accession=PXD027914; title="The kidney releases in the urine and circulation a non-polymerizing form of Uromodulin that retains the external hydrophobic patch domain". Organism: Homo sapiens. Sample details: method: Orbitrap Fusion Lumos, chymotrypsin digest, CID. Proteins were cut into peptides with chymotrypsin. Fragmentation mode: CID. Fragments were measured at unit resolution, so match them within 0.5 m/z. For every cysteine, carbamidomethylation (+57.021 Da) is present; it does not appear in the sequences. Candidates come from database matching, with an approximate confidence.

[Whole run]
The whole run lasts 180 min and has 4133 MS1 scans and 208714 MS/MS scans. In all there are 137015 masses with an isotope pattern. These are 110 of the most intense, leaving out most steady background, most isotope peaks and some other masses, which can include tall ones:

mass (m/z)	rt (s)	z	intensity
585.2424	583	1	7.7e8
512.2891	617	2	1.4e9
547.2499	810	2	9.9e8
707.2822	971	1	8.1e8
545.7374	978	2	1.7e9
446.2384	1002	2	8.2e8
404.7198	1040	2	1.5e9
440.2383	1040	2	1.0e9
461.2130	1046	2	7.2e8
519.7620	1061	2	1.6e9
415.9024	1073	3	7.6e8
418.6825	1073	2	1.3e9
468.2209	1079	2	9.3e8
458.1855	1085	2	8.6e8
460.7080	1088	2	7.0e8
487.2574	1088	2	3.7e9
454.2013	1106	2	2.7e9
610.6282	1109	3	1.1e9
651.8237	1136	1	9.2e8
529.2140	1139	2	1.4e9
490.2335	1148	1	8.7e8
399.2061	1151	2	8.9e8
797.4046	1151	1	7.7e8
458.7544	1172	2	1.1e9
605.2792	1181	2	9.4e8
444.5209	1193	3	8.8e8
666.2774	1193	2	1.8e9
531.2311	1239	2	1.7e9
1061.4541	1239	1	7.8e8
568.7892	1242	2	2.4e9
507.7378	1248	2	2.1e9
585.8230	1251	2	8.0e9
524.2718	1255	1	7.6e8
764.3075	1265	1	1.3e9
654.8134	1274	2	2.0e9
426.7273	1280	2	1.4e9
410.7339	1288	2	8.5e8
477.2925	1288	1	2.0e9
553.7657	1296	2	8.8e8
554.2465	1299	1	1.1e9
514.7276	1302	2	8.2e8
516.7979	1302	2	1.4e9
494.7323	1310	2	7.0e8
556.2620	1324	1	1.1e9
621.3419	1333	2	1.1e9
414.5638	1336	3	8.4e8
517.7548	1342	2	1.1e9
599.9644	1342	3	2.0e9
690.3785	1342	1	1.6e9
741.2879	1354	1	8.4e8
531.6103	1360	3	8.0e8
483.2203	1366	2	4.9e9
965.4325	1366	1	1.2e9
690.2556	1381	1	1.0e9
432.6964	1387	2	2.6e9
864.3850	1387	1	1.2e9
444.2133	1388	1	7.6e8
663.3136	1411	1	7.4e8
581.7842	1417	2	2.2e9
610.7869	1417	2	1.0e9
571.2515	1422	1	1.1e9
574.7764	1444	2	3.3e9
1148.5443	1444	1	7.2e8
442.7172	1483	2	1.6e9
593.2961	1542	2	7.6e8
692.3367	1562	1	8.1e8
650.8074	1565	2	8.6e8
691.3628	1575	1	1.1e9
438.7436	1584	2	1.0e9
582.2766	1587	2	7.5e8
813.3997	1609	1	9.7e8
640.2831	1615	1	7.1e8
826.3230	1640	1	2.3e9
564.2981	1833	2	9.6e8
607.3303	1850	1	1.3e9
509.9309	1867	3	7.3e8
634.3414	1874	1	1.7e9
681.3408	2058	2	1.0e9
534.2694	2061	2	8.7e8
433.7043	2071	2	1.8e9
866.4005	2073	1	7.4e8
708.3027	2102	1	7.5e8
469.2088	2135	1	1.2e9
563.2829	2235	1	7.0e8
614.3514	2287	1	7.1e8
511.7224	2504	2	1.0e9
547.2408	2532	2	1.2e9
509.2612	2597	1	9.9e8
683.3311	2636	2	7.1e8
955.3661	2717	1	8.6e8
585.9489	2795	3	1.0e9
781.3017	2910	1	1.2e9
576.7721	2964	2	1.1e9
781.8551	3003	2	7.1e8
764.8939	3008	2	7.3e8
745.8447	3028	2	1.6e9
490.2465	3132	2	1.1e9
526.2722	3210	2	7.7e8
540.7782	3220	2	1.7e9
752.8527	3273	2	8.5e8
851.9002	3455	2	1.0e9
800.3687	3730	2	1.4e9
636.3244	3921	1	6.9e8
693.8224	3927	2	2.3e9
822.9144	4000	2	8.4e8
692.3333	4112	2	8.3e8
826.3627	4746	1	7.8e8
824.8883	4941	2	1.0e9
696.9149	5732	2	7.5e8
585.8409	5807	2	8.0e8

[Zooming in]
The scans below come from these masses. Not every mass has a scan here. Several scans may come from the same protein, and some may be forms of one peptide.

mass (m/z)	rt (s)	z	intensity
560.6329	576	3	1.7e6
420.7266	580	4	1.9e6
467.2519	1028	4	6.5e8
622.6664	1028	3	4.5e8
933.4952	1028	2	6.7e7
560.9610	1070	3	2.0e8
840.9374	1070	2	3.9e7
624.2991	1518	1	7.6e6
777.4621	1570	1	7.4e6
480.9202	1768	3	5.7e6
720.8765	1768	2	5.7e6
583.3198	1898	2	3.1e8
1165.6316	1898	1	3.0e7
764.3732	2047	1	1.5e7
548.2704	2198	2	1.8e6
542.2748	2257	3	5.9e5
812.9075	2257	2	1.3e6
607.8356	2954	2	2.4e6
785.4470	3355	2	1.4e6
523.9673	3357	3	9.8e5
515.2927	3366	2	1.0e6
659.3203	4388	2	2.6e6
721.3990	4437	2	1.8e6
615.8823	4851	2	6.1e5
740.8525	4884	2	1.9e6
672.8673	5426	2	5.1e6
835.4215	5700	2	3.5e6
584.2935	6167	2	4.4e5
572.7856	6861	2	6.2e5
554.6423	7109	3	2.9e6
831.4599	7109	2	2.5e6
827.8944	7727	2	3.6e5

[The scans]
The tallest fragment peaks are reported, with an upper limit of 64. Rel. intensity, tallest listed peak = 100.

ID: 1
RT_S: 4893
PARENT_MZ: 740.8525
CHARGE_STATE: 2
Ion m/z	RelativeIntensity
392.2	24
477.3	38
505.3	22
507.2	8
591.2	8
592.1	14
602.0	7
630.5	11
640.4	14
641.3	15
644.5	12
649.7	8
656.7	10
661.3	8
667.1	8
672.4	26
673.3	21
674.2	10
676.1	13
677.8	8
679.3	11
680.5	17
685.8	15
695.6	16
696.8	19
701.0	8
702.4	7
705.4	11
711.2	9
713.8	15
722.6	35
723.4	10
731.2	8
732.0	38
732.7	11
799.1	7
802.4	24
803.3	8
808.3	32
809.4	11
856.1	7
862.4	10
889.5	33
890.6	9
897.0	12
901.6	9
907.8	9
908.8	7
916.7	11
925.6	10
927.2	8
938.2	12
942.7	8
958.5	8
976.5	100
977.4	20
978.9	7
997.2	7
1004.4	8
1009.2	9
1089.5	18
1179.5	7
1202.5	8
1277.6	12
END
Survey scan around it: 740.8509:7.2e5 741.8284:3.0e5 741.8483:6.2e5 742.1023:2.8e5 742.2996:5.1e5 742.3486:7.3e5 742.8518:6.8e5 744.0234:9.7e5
Fragment matches: 392.2 [b3]; 477.3 [y4]; 505.3 [b4]; 602.0 [y11(2+)]; 661.3 [b6-H2O]; 679.3 [b6]; 705.4 [y6]; 732.0 [parent-H2O(2+)]; 802.4 [y7]; 803.3 [y7 iso1]; 889.5 [y8]; 890.6 [y8 iso1]; 958.5 [y9-H2O]; 976.5 [y9]; 977.4 [y9 iso1]; 1004.4 [b9]; 1089.5 [y10]; 1202.5 [y11]
Peptide call: YDLISSPDIHGTY 0.99
Protein: Pigment epithelium-derived factor (SERPINF1, P36955)

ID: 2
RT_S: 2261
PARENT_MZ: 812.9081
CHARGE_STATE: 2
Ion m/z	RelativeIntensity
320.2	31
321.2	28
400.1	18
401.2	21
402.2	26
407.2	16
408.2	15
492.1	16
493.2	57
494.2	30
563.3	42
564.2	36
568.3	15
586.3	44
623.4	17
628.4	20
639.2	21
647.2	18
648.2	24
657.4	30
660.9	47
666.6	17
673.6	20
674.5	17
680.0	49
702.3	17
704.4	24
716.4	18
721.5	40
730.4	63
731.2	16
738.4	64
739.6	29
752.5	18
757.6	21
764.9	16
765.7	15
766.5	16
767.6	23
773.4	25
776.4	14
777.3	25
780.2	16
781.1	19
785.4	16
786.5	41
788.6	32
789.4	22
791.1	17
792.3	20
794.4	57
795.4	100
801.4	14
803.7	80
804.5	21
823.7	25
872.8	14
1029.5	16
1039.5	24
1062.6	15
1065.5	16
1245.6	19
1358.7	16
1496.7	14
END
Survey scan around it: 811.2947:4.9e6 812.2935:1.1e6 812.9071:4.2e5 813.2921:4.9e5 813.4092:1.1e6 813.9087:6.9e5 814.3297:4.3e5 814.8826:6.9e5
Fragment matches: 568.3 [b6-H2O]; 586.3 [b6]; 639.2 [b7-H2O]; 657.4 [b7]; 680.0 [b13(2+)]; 730.4 [b14(2+)]; 786.5 [b8]; 803.7 [parent-H2O(2+)]; 1029.5 [b10]; 1039.5 [y9]; 1245.6 [b12]; 1358.7 [b13]; 1496.7 [y14]
Peptide call: KTGEAVAEKDSEITF 0.99
Protein: Complement C5 (C5, P01031)

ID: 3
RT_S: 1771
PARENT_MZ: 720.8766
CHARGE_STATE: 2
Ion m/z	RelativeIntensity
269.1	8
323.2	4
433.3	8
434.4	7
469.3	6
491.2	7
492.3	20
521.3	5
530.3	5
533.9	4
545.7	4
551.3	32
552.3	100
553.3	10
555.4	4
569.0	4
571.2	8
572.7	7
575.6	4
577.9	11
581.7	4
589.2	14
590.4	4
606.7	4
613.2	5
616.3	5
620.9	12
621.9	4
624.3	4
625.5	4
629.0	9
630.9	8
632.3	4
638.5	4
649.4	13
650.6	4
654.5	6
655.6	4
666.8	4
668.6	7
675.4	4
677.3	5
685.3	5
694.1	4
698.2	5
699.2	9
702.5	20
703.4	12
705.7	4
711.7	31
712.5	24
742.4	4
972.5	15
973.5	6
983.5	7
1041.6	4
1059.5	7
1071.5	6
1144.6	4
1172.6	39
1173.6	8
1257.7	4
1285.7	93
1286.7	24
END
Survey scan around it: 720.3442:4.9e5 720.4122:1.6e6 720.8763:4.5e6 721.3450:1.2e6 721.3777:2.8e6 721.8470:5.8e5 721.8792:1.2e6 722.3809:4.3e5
Fragment matches: 269.1 [y2]; 469.3 [y4]; 492.3 [y8(2+)]; 577.9 [b11-H2O(2+)]; 620.9 [y11(2+)]; 699.2 [y6]; 711.7 [parent-H2O(2+)]; 742.4 [b7]; 972.5 [b9]; 973.5 [b9 iso1]; 983.5 [y8]; 1041.6 [b10-H2O]; 1059.5 [b10]; 1144.6 [a11]; 1172.6 [b11]; 1173.6 [b11 iso1]; 1257.7 [a12]; 1285.7 [b12]; 1286.7 [b12 iso1]
Peptide call: SLGAEQRTESIIH 0.99
Protein: Pigment epithelium-derived factor (SERPINF1, P36955)

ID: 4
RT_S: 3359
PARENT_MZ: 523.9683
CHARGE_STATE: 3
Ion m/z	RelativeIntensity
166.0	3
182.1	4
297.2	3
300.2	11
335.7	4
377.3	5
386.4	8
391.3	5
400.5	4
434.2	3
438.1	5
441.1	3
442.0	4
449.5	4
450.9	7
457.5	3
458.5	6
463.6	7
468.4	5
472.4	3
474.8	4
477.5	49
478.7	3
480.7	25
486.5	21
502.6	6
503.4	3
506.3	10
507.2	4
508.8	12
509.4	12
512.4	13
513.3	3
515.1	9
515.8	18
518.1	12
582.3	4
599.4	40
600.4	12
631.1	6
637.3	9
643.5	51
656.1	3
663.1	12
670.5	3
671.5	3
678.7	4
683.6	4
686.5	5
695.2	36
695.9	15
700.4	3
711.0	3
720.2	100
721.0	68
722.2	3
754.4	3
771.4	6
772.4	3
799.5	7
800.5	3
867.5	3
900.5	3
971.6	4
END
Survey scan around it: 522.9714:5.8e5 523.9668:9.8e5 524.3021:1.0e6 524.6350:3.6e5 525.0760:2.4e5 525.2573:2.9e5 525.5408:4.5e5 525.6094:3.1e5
Fragment matches: 300.2 [b5(2+) or y5(2+)]; 386.4 [y7(2+)]; 400.5 [b7(2+)]; 450.9 [b8(2+)]; 477.5 [b9-H2O(2+) or y9-H2O(2+)]; 480.7 [b13(3+)]; 486.5 [y9(2+) or b9(2+)]; 518.1 [parent-H2O(3+)]; 599.4 [y5 or b5]; 663.1 [b12(2+)]; 670.5 [y6]; 700.4 [b6]; 720.2 [b13(2+)]; 771.4 [y7]; 772.4 [y7 iso1]; 799.5 [b7]; 800.5 [b7 iso1]; 900.5 [b8]
Peptide call: KELLDTVTAPQKNL 0.99
Protein: Pigment epithelium-derived factor (SERPINF1, P36955)

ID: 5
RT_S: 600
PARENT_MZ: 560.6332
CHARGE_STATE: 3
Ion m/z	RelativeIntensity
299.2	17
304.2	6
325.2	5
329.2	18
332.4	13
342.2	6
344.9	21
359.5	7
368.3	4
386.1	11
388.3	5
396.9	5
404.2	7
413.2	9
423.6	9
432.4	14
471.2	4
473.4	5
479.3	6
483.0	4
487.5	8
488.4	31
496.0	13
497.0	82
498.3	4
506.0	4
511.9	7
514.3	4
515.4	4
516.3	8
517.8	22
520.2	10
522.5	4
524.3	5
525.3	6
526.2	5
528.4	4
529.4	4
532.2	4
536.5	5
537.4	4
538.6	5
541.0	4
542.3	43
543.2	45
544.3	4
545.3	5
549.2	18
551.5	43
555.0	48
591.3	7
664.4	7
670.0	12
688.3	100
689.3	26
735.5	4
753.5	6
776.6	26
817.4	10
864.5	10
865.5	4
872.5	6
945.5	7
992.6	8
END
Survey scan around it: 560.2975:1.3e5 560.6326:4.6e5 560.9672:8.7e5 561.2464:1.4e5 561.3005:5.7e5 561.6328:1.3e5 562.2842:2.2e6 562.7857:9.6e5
Fragment matches: 304.2 [y2]; 325.2 [b3-NH3]; 342.2 [b3]; 344.9 [y6(2+)]; 396.9 [b8(2+)]; 432.4 [b9(2+)]; 473.4 [y9(2+)]; 497.0 [b10(2+)]; 520.2 [y4]; 545.3 [b11(2+)]; 555.0 [parent-H2O(3+)]; 591.3 [y5]; 664.4 [b6]; 670.0 [y13(2+)]; 688.3 [y6]; 689.3 [y6 iso1]; 735.5 [b7]; 776.6 [y15(2+)]; 817.4 [y7]; 945.5 [y9]; 992.6 [b10]
Peptide call: KGRPPKAGAEPASERE 0.99
Protein: Isoform LMW of Kininogen-1 (KNG1, P01042-2) (or a close relative)

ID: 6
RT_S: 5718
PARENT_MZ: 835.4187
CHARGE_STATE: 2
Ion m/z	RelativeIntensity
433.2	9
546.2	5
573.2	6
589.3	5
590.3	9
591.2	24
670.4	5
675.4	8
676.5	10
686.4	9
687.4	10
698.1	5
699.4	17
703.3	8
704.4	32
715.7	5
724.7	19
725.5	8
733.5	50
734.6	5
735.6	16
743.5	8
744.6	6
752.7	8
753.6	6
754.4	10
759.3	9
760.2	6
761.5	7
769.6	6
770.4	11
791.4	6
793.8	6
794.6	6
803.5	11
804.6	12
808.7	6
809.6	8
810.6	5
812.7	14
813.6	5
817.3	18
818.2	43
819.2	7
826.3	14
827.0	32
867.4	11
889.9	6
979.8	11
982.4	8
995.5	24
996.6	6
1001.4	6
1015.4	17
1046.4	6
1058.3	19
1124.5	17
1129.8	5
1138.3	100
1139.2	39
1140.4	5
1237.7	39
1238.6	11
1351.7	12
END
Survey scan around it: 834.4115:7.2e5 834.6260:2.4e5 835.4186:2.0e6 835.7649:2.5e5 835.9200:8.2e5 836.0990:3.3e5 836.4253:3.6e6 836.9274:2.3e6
Fragment matches: 433.2 [y3]; 546.2 [y4]; 675.4 [y5]; 676.5 [b12(2+)]; 699.4 [y11(2+)]; 733.5 [b13(2+)]; 754.4 [b7]; 803.5 [y6]; 826.3 [parent-H2O(2+)]; 867.4 [b8]; 995.5 [b9]; 996.6 [b9 iso1]; 1124.5 [b10]; 1237.7 [b11]; 1238.6 [b11 iso1]; 1351.7 [b12]
Peptide call: TGNPRLDLQEINNW 0.99
Protein: Pigment epithelium-derived factor (SERPINF1, P36955)

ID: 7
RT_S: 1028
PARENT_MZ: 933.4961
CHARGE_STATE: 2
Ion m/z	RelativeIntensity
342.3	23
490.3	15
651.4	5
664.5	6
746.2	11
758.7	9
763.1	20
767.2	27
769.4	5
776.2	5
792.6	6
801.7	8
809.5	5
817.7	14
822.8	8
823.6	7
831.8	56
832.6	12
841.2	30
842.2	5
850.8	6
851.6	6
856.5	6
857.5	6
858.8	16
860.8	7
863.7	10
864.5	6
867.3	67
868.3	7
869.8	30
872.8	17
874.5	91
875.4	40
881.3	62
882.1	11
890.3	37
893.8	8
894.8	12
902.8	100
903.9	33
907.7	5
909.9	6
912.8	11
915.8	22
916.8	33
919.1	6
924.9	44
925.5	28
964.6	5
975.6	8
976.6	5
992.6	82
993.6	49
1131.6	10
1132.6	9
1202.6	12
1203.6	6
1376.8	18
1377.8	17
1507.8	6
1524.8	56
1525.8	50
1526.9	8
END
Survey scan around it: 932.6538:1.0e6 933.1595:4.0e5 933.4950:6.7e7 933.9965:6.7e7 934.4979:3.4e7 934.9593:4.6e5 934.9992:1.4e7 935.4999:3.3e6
Relative to scan 5, the neutral mass is about 186.10 Da heavier. Shared peaks include that scan's b3, b6 and b10. Moved by the same mass, divided by the ion's charge: scan 5's y2 to 490.3 (y4 here), y6 to 874.5 (y8 here), y9 to 1131.6 (y11 here), y13(2+) to 763.1 (y15(2+) here), y15(2+) to 869.8 (y17(2+) here).
Fragment matches: 342.3 [b3]; 490.3 [y4]; 664.5 [b6]; 763.1 [y15(2+)]; 767.2 [b15(2+)]; 792.6 [b8]; 831.8 [b16(2+)]; 841.2 [y16(2+)]; 856.5 [y8-H2O]; 857.5 [y8-NH3]; 863.7 [b9]; 864.5 [b9 iso1]; 869.8 [y17(2+)]; 874.5 [y8]; 875.4 [y8 iso1]; 881.3 [b17(2+)]; 924.9 [parent-H2O(2+)]; 964.6 [a10]; 975.6 [b10-NH3]; 976.6 [b10-NH3 iso1]; 992.6 [b10]; 993.6 [b10 iso1]; 1131.6 [y11]; 1132.6 [y11 iso1]; 1202.6 [y12]; 1203.6 [y12 iso1]; 1376.8 [b14]; 1377.8 [b14 iso1]; 1507.8 [y15-NH3]; 1524.8 [y15]; 1525.8 [y15 iso1]
Peptide call: KGRPPKAGAEPASEREVS 0.99
Protein: Isoform LMW of Kininogen-1 (KNG1, P01042-2) (or a close relative)

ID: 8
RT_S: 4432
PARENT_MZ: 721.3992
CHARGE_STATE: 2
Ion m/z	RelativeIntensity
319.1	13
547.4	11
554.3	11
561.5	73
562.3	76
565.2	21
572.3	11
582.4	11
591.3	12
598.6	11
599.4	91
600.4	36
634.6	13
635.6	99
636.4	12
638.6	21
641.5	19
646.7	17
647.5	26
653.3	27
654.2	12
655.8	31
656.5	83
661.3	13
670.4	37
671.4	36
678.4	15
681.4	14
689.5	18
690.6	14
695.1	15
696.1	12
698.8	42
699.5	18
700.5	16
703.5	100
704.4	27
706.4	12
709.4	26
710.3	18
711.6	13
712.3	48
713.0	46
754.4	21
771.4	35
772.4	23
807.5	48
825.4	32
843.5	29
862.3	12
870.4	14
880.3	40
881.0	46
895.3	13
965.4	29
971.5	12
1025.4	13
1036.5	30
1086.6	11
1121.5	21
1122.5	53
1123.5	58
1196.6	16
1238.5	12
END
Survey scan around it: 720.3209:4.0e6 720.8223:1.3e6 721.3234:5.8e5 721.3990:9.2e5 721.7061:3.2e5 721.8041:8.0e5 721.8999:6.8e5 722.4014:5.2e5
Against scan 4, this peptide measures about 128.10 Da lighter. Shared peaks include scan 4's y6 and y7. Shifted by that mass, divided by the ion's charge: scan 4's b6 to 572.3 (b5 here), b13(2+) to 655.8 (b12(2+) here).
Fragment matches: 554.3 [b5-H2O]; 572.3 [b5]; 599.4 [y5]; 600.4 [y5 iso1]; 653.3 [b6-H2O or y6-NH3]; 655.8 [b12(2+)]; 670.4 [y6]; 712.3 [parent-H2O(2+)]; 754.4 [b7-H2O or y7-NH3]; 771.4 [y7]; 825.4 [b8-H2O]; 843.5 [b8]; 870.4 [y8]; 971.5 [y9]; 1086.6 [y10]; 1196.6 [b11]
Peptide call: ELLDTVTAPQKNL 0.99
Protein: Pigment epithelium-derived factor (SERPINF1, P36955)

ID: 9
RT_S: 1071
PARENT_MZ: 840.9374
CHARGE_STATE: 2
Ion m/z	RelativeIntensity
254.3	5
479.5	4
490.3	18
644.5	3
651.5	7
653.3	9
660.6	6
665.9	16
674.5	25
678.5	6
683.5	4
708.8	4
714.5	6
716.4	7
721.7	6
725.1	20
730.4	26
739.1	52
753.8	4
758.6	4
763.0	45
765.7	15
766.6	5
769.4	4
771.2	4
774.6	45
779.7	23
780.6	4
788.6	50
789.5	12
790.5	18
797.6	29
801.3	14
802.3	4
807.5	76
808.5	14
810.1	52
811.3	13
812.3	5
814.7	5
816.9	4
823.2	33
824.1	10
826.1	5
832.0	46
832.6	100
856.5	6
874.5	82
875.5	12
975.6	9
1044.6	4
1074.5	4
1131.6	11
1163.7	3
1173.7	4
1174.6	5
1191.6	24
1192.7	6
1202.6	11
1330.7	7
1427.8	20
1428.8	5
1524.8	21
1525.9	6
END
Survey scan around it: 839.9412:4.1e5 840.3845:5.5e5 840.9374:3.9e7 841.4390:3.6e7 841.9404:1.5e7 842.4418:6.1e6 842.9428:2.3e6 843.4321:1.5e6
Relative to scan 7, this peptide measures about 185.12 Da lighter. Shared peaks include that scan's y4, y8, y11, y12, y15 and y15(2+). Moved by the same mass, divided by the ion's charge: scan 7's b6 to 479.5 (b4 here), b9 to 678.5 (b7 here), b10 to 807.5 (b8 here), b14 to 1191.6 (b12 here), b15(2+) to 674.5 (b13(2+) here).
Fragment matches: 254.3 [b2]; 479.5 [b4]; 490.3 [y4]; 660.6 [b7-H2O]; 665.9 [y13(2+)]; 674.5 [b13(2+)]; 678.5 [b7]; 714.5 [y14(2+)]; 739.1 [b14(2+)]; 763.0 [y15(2+)]; 788.6 [b15(2+)]; 790.5 [b8-NH3]; 807.5 [b8]; 808.5 [b8 iso1]; 832.0 [parent-H2O(2+)]; 856.5 [y8-H2O]; 874.5 [y8]; 875.5 [y8 iso1]; 975.6 [b10]; 1044.6 [b11-H2O]; 1074.5 [y10]; 1131.6 [y11]; 1163.7 [a12]; 1173.7 [b12-H2O]; 1174.6 [b12-NH3]; 1191.6 [b12]; 1192.7 [b12 iso1]; 1202.6 [y12]; 1427.8 [y14]; 1428.8 [y14 iso1]; 1524.8 [y15]; 1525.9 [y15 iso1]
Peptide call: RPPKAGAEPASEREVS 0.99
Protein: Isoform LMW of Kininogen-1 (KNG1, P01042-2) (or a close relative)

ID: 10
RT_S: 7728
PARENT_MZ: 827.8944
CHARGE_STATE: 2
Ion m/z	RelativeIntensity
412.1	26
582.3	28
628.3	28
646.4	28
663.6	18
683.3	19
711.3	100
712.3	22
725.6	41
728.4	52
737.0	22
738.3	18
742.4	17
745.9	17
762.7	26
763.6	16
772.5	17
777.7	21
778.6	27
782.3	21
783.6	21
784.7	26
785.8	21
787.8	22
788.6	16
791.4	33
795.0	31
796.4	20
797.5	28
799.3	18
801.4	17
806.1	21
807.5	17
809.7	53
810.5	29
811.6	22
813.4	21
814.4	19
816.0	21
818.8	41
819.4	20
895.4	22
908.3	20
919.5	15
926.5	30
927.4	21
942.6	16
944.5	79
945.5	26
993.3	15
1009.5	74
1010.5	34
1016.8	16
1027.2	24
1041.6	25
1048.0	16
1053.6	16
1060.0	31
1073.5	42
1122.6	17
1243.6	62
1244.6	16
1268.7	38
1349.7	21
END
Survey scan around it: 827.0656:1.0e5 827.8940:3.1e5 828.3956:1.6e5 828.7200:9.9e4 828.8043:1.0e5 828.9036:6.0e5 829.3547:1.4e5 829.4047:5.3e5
Fragment matches: 412.1 [y3]; 582.3 [y5]; 628.3 [b6-H2O]; 646.4 [b6]; 711.3 [y6]; 712.3 [y6 iso1]; 813.4 [b8-H2O]; 818.8 [parent-H2O(2+)]; 895.4 [y8]; 926.5 [b9-H2O]; 944.5 [b9]; 945.5 [b9 iso1]; 1009.5 [y9]; 1010.5 [y9 iso1]; 1073.5 [b10]; 1122.6 [y10]; 1243.6 [b12]; 1244.6 [b12 iso1]
Peptide call: STQDTINAIEGLTEY 0.90
Protein: Complement C5 (C5, P01031)

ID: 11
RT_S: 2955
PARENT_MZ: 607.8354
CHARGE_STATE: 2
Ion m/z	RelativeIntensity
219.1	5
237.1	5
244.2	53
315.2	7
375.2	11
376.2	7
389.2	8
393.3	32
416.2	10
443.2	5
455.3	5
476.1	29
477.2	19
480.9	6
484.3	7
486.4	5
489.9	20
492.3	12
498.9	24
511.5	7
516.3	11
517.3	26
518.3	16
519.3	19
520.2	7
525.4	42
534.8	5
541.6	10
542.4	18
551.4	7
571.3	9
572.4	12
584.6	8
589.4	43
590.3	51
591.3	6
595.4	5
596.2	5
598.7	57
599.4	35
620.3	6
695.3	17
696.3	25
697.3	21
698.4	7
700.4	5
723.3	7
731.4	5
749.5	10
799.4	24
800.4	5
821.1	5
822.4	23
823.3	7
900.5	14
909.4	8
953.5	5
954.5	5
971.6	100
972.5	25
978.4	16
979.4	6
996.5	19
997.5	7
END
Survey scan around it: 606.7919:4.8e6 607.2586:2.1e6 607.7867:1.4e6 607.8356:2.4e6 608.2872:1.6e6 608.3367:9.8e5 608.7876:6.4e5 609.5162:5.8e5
Compared with scan 4, the neutral mass is about 355.23 Da lighter. Shared peaks include that scan's b6, b7 and b8. Shifted by that mass: that scan's y6 to 315.2 (y3 here), y7 to 416.2 (y4 here).
Fragment matches: 244.2 [y2]; 315.2 [y3]; 416.2 [y4]; 484.3 [b4]; 571.3 [a5]; 598.7 [parent-H2O(2+)]; 700.4 [b6]; 731.4 [y7]; 799.4 [b7]; 800.4 [b7 iso1]; 900.5 [b8]; 953.5 [b9-H2O]; 971.6 [b9]; 972.5 [b9 iso1]
Peptide call: KELLDTVTAPQ 0.98
Protein: Pigment epithelium-derived factor (SERPINF1, P36955)

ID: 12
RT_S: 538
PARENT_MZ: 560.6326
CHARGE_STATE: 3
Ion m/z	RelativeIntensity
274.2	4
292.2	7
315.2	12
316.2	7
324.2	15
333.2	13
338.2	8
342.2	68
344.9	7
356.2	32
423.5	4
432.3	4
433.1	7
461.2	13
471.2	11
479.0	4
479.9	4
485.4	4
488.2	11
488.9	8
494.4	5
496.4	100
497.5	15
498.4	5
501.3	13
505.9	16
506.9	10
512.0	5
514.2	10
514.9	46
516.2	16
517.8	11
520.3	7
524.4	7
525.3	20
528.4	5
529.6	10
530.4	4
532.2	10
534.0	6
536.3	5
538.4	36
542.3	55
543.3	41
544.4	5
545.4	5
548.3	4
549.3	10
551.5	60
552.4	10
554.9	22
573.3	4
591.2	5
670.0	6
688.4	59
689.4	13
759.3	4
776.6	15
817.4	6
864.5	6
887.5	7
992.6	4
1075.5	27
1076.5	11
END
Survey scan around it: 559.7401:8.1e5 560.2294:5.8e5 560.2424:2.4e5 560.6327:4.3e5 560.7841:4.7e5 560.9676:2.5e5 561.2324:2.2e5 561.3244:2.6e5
The same precursor as scan 5. Recurring here: that scan's b9(2+), b10, y4, y5, y6, y7, y13(2+) and y15(2+).
Fragment matches: 324.2 [b3-H2O]; 333.2 [b6(2+)]; 342.2 [b3]; 432.3 [b9(2+)]; 433.1 [y3]; 488.2 [b10-NH3(2+) or b10-H2O(2+)]; 496.4 [b10(2+)]; 520.3 [y4]; 536.3 [b5]; 554.9 [parent-H2O(3+)]; 591.2 [y5]; 670.0 [y13(2+)]; 688.4 [y6]; 689.4 [y6 iso1]; 776.6 [y15(2+)]; 817.4 [y7]; 992.6 [b10]
Peptide call: KGRPPKAGAEPASERE 0.99
Protein: Isoform LMW of Kininogen-1 (KNG1, P01042-2) (or a close relative)

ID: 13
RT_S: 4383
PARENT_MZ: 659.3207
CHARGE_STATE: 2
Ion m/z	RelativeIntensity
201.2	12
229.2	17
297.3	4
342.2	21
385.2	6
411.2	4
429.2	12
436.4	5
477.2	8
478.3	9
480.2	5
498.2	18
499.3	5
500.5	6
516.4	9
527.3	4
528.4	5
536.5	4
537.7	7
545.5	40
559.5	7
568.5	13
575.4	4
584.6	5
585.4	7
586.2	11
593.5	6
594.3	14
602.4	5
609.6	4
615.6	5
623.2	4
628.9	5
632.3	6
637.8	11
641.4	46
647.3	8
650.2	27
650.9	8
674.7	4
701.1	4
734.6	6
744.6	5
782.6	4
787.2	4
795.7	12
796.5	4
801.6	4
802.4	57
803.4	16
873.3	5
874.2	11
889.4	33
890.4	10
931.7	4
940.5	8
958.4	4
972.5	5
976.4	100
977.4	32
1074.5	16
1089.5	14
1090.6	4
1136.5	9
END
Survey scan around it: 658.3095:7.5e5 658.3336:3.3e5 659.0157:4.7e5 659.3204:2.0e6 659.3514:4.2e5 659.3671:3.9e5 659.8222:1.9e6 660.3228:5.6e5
Relative to scan 1, the neutral mass is about 163.06 Da lighter. Recurring here: scan 1's y4, y7, y8, y9 and y10. Shifted by that mass: that scan's b3 to 229.2 (b2 here), b4 to 342.2 (b3 here), b6 to 516.4 (b5 here).
Fragment matches: 201.2 [a2]; 229.2 [b2]; 342.2 [b3]; 411.2 [b4-H2O]; 429.2 [b4]; 477.2 [y4]; 498.2 [b5-H2O]; 499.3 [b5-H2O iso1]; 516.4 [b5]; 545.5 [y10(2+)]; 650.2 [parent-H2O(2+)]; 802.4 [y7]; 803.4 [y7 iso1]; 889.4 [y8]; 890.4 [y8 iso1]; 958.4 [y9-H2O]; 976.4 [y9]; 977.4 [y9 iso1]; 1089.5 [y10]; 1090.6 [y10 iso1]; 1136.5 [b11]
Peptide call: DLISSPDIHGTY 0.99
Protein: Pigment epithelium-derived factor (SERPINF1, P36955)

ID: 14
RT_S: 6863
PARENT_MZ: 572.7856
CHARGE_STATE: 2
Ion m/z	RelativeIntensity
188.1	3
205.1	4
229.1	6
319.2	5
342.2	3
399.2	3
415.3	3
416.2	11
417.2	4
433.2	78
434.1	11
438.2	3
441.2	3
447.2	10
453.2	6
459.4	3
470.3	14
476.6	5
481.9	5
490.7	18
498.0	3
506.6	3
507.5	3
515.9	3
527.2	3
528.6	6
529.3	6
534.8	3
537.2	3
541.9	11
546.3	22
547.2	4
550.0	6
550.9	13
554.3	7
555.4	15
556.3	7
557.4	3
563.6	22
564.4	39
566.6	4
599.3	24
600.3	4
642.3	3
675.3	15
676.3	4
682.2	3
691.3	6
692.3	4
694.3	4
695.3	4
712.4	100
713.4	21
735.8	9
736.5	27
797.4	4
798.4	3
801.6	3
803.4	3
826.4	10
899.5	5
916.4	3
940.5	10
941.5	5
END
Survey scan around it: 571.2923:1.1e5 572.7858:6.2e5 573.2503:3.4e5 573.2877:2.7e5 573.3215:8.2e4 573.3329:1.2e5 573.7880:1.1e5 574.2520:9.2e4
Against scan 6, the neutral mass is about 525.27 Da lighter. The peaks in common include scan 6's y3, y4, y5 and y6. Moved by the same mass: that scan's b7 to 229.1 (b2 here), b8 to 342.2 (b3 here), b9 to 470.3 (b4 here), b10 to 599.3 (b5 here), b11 to 712.4 (b6 here).
Fragment matches: 205.1 [y1]; 229.1 [b2]; 319.2 [y2]; 342.2 [b3]; 416.2 [y3-NH3]; 417.2 [y3-NH3 iso1]; 433.2 [y3]; 434.1 [y3 iso1]; 453.2 [b4-NH3]; 470.3 [b4]; 529.3 [y4-NH3]; 546.3 [y4]; 547.2 [y4 iso1]; 563.6 [parent-H2O(2+)]; 599.3 [b5]; 600.3 [b5 iso1]; 675.3 [y5]; 676.3 [y5 iso1]; 694.3 [b6-H2O]; 712.4 [b6]; 713.4 [b6 iso1]; 803.4 [y6]; 826.4 [b7]; 899.5 [y7-NH3]; 916.4 [y7]; 940.5 [b8]; 941.5 [b8 iso1]
Peptide call: LDLQEINNW 0.99
Protein: Pigment epithelium-derived factor (SERPINF1, P36955)

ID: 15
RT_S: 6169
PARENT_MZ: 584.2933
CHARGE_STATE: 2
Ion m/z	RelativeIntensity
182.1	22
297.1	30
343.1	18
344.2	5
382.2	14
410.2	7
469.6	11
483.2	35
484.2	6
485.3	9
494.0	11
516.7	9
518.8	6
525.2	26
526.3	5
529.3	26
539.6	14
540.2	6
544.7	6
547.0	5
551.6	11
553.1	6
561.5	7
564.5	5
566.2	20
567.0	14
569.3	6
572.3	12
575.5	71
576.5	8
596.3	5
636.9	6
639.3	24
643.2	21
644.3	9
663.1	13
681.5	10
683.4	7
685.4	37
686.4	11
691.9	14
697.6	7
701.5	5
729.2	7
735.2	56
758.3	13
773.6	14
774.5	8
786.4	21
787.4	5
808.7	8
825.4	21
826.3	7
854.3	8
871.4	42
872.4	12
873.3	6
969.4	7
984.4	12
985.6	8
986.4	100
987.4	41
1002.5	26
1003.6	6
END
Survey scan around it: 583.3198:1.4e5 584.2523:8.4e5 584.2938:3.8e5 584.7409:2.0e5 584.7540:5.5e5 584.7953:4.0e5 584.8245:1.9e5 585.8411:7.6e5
Fragment matches: 382.2 [y3]; 483.2 [y4]; 484.2 [y4 iso1]; 485.3 [b4]; 572.3 [b5]; 575.5 [parent-H2O(2+)]; 596.3 [y5]; 683.4 [y6]; 685.4 [b6]; 686.4 [b6 iso1]; 786.4 [b7]; 787.4 [b7 iso1]; 984.4 [b9-H2O]; 985.6 [b9-H2O iso1]; 1002.5 [b9]; 1003.6 [b9 iso1]
Peptide call: LIEESLTSEF 0.99
Protein: Pigment epithelium-derived factor (SERPINF1, P36955)

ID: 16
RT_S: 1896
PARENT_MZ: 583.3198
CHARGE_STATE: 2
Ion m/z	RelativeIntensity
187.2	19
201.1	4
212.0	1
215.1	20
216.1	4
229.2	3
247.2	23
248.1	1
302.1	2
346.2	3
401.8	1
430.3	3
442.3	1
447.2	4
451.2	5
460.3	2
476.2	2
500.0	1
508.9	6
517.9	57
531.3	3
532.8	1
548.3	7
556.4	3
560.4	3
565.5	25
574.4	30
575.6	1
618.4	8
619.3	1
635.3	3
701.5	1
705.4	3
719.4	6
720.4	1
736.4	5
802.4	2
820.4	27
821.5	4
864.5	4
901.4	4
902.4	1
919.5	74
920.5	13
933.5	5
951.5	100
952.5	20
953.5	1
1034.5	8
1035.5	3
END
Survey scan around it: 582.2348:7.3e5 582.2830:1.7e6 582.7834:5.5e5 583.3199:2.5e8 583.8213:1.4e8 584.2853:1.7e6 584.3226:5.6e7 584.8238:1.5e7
Fragment matches: 187.2 [a2]; 215.1 [b2]; 229.2 [y2-H2O]; 247.2 [y2]; 346.2 [y3]; 430.3 [b4]; 447.2 [y4]; 460.3 [b9(2+)]; 517.9 [b10(2+)]; 531.3 [b5]; 548.3 [y5]; 574.4 [parent-H2O(2+)]; 618.4 [b6]; 619.3 [b6 iso1]; 635.3 [y6]; 719.4 [b7]; 720.4 [b7 iso1]; 736.4 [y7]; 802.4 [b8-H2O]; 820.4 [b8]; 821.5 [b8 iso1]; 864.5 [y8]; 901.4 [b9-H2O]; 919.5 [b9]; 920.5 [b9 iso1]; 933.5 [y9-H2O]; 951.5 [y9]; 952.5 [y9 iso1]; 1034.5 [b10]; 1035.5 [b10 iso1]
Peptide call: TISKTSTTVDL 0.99

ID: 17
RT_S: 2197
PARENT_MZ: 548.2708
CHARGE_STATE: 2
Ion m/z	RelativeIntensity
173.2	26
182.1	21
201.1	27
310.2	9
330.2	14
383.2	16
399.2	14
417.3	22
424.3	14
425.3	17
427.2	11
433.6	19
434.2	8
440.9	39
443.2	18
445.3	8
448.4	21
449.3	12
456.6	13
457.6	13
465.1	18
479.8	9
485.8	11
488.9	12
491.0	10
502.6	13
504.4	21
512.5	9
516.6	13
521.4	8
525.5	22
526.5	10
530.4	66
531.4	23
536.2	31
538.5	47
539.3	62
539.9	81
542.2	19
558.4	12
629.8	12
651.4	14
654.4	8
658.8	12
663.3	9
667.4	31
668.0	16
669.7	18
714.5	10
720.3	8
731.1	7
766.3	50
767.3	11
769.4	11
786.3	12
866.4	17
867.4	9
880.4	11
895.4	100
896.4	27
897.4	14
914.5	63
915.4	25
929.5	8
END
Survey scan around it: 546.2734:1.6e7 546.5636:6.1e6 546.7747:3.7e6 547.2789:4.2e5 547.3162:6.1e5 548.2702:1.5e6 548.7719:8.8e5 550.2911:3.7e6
Fragment matches: 173.2 [a2]; 182.1 [y1]; 201.1 [b2]; 310.2 [y2]; 330.2 [b3]; 424.3 [y3]; 427.2 [b4-H2O]; 445.3 [b4]; 448.4 [y7(2+)]; 539.3 [parent-H2O(2+)]; 558.4 [b5]; 651.4 [y5]; 654.4 [b6-H2O]; 766.3 [y6]; 767.3 [y6 iso1]; 769.4 [b7-NH3]; 786.3 [b7]; 895.4 [y7]; 896.4 [y7 iso1]; 914.5 [b8]; 915.4 [b8 iso1]
Peptide call: SLEDLNNKY 0.99
Protein: Complement C5 (C5, P01031)

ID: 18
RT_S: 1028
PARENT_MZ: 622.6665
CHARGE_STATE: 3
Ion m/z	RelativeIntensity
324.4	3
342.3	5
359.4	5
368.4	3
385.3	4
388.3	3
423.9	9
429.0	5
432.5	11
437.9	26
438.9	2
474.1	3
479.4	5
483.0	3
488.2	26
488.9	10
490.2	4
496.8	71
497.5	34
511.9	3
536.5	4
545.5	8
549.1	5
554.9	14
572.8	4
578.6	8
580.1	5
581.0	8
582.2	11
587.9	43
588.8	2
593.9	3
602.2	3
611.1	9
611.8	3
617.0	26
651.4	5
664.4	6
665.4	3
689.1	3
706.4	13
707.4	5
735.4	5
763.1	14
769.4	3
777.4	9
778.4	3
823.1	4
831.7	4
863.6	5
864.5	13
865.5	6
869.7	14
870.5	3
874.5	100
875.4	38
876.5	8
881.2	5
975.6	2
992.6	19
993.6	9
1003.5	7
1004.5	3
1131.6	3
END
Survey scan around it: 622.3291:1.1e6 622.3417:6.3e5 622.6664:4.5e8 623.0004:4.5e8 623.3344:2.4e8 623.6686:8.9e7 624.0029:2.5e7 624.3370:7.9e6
Same neutral mass as scan 7, at another charge and at about the same time. Recurring here: that scan's b10, b16(2+), b17(2+), y4, y8, y11, y15(2+) and y17(2+).
Fragment matches: 342.3 [b3]; 432.5 [b9(2+)]; 437.9 [y8(2+)]; 488.2 [b10-H2O(2+) or b10-NH3(2+)]; 490.2 [y4]; 496.8 [b10(2+)]; 545.5 [b11(2+)]; 554.9 [b16(3+)]; 581.0 [b12(2+)]; 587.9 [b17(3+)]; 617.0 [parent-H2O(3+)]; 664.4 [b6]; 665.4 [b6 iso1]; 706.4 [y6]; 707.4 [y6 iso1]; 735.4 [b7]; 763.1 [y15(2+)]; 777.4 [y7]; 778.4 [y7 iso1]; 831.7 [b16(2+)]; 863.6 [b9]; 869.7 [y17(2+)]; 874.5 [y8]; 875.4 [y8 iso1]; 881.2 [b17(2+)]; 992.6 [b10]; 993.6 [b10 iso1]; 1003.5 [y9]; 1004.5 [y9 iso1]; 1131.6 [y11]
Peptide call: KGRPPKAGAEPASEREVS 0.99
Protein: Isoform LMW of Kininogen-1 (KNG1, P01042-2) (or a close relative)

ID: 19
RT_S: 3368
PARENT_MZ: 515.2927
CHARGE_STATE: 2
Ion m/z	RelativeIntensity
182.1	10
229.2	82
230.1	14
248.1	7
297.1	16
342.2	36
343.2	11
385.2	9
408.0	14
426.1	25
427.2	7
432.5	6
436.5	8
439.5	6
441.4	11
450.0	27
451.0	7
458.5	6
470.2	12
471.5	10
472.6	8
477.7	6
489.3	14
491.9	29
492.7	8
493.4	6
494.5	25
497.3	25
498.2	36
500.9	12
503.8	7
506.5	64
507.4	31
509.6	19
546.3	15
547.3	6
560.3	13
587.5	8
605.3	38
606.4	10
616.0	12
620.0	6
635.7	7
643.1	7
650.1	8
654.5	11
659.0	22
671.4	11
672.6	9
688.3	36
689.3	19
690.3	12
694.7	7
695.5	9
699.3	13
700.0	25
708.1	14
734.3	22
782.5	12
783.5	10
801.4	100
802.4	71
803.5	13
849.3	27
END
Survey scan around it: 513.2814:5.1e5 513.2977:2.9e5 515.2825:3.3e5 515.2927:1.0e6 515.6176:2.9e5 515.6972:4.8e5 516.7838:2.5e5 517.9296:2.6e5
Fragment matches: 229.2 [y2]; 248.1 [b2]; 342.2 [y3]; 470.2 [y4]; 489.3 [b4]; 506.5 [parent-H2O(2+)]; 560.3 [b5]; 654.5 [y6]; 671.4 [b6-NH3]; 688.3 [b6]; 689.3 [b6 iso1]; 782.5 [y7]; 801.4 [b7]
Peptide call: SCKIAQLPL 0.99
Protein: Pigment epithelium-derived factor (SERPINF1, P36955)

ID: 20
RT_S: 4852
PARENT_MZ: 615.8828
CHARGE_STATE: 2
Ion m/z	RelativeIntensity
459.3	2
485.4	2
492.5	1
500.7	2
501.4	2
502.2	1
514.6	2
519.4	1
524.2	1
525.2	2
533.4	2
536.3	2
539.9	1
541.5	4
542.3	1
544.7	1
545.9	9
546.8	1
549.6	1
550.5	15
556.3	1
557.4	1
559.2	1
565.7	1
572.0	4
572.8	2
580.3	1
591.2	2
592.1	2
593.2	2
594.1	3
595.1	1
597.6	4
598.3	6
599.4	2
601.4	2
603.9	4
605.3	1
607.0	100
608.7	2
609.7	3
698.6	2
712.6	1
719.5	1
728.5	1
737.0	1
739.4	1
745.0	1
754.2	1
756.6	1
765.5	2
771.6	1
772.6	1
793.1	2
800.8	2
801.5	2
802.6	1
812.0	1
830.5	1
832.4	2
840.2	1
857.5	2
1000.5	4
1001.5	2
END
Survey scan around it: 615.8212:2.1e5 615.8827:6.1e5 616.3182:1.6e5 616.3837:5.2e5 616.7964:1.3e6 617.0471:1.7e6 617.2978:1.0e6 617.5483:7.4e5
Fragment matches: 545.9 [y5]; 546.8 [y5 iso1]; 550.5 [b10(2+) or y10-H2O(2+)]; 598.3 [b5]; 599.4 [b5 iso1]; 607.0 [parent-H2O(2+)]
Peptide call: LRIKSSFVAPL 0.60 / SRFKIPISALV 0.10
Protein: Pigment epithelium-derived factor (SERPINF1, P36955), if the peptide is right

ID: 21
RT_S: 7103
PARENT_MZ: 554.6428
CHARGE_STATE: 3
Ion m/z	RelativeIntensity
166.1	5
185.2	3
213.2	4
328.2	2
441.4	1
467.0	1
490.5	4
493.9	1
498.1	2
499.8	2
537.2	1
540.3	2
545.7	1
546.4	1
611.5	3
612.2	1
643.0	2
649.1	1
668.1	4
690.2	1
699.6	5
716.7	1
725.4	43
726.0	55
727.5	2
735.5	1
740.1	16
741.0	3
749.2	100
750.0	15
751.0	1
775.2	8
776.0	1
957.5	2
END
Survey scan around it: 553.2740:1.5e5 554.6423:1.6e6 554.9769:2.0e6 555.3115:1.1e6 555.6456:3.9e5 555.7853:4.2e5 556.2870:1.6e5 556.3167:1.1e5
Fragment matches: 166.1 [y1]; 185.2 [a2]; 213.2 [b2]; 498.1 [y8(2+)]; 499.8 [b13(3+)]; 540.3 [b5]; 611.5 [y10(2+)]; 668.1 [y11(2+)]; 699.6 [b12(2+)]; 725.4 [y12(2+)]; 740.1 [b13-H2O(2+)]; 749.2 [b13(2+)]; 775.2 [y13(2+)]
Peptide call: IVDLVKELDRDTVF 0.90
Protein: Alpha-1-antitrypsin (SERPINA1, P01009)

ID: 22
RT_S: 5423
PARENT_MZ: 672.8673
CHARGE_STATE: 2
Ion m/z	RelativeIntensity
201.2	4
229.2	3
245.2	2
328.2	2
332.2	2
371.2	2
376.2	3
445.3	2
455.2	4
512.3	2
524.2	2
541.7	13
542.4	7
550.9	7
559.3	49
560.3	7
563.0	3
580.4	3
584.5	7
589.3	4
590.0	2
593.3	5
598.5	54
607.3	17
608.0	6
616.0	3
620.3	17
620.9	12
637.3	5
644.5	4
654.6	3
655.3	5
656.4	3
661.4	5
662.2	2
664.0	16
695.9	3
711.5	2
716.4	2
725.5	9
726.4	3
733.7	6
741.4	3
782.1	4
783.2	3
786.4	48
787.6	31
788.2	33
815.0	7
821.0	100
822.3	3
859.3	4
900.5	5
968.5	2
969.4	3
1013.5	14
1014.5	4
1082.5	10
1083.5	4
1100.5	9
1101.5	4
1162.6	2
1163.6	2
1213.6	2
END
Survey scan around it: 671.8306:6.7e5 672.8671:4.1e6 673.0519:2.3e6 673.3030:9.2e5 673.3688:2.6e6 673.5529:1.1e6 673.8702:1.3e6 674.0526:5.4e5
Fragment matches: 245.2 [y2]; 332.2 [y3]; 445.3 [y4]; 542.4 [b5-NH3]; 559.3 [b5]; 560.3 [b5 iso1]; 598.5 [b11-H2O(2+)]; 607.3 [b11(2+)]; 620.3 [y11-H2O(2+)]; 656.4 [b6]; 664.0 [parent-H2O(2+)]; 786.4 [y7]; 787.6 [y7 iso1]; 900.5 [b8]; 1013.5 [b9]; 1014.5 [b9 iso1]; 1082.5 [b10-H2O]; 1100.5 [b10]; 1101.5 [b10 iso1]; 1213.6 [b11]
Peptide call: STKEIPDEISIL 0.99
Protein: Pigment epithelium-derived factor (SERPINF1, P36955)

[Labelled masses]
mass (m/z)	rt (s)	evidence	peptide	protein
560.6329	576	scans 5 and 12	KGRPPKAGAEPASERE	KNG1 (or a close relative)
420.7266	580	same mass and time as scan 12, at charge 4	KGRPPKAGAEPASERE	KNG1 (or a close relative)
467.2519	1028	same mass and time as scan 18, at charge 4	KGRPPKAGAEPASEREVS	KNG1 (or a close relative)
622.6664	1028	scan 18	KGRPPKAGAEPASEREVS	KNG1 (or a close relative)
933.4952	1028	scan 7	KGRPPKAGAEPASEREVS	KNG1 (or a close relative)
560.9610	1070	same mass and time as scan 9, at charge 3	RPPKAGAEPASEREVS	KNG1 (or a close relative)
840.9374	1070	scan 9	RPPKAGAEPASEREVS	KNG1 (or a close relative)
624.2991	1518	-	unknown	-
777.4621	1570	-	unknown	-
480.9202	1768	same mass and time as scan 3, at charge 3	SLGAEQRTESIIH	SERPINF1
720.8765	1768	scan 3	SLGAEQRTESIIH	SERPINF1
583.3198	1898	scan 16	TISKTSTTVDL	-
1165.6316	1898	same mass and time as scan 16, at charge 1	TISKTSTTVDL	-
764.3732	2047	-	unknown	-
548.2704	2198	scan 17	SLEDLNNKY	C5
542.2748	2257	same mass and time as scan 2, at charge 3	KTGEAVAEKDSEITF	C5
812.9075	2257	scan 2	KTGEAVAEKDSEITF	C5
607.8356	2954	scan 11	KELLDTVTAPQ	SERPINF1
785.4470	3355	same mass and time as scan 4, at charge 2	KELLDTVTAPQKNL	SERPINF1
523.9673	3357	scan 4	KELLDTVTAPQKNL	SERPINF1
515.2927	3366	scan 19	SCKIAQLPL	SERPINF1
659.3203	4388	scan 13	DLISSPDIHGTY	SERPINF1
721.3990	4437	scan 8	ELLDTVTAPQKNL	SERPINF1
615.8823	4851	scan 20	LRIKSSFVAPL (uncertain)	SERPINF1, if the peptide is right
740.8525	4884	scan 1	YDLISSPDIHGTY	SERPINF1
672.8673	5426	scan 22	STKEIPDEISIL	SERPINF1
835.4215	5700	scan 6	TGNPRLDLQEINNW	SERPINF1
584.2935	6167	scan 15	LIEESLTSEF	SERPINF1
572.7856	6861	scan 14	LDLQEINNW	SERPINF1
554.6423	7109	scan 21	IVDLVKELDRDTVF	SERPINA1
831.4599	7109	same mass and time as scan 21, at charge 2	IVDLVKELDRDTVF	SERPINA1
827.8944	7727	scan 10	STQDTINAIEGLTEY	C5

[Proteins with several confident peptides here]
- Scans 1, 3, 4, 6, 8, 11, 13, 14, 15, 19 and 22: 11 peptides of Pigment epithelium-derived factor (SERPINF1, P36955). These scans cover residues 93-105, 110-136, 170-183, 195-206, 260-268 and 288-297 of its 418 residues. Scan 20 may belong here too.
- Scans 2, 10 and 17: 3 peptides of Complement C5 (C5, P01031). These scans cover residues 314-322, 1286-1300 and 1586-1600 of its 1676 residues.
- Scans 5, 7, 9, 12 and 18: 3 peptides of Isoform LMW of Kininogen-1 (KNG1, P01042-2). These scans cover residues 410-427 of its 427 residues. Each could also come from a close relative.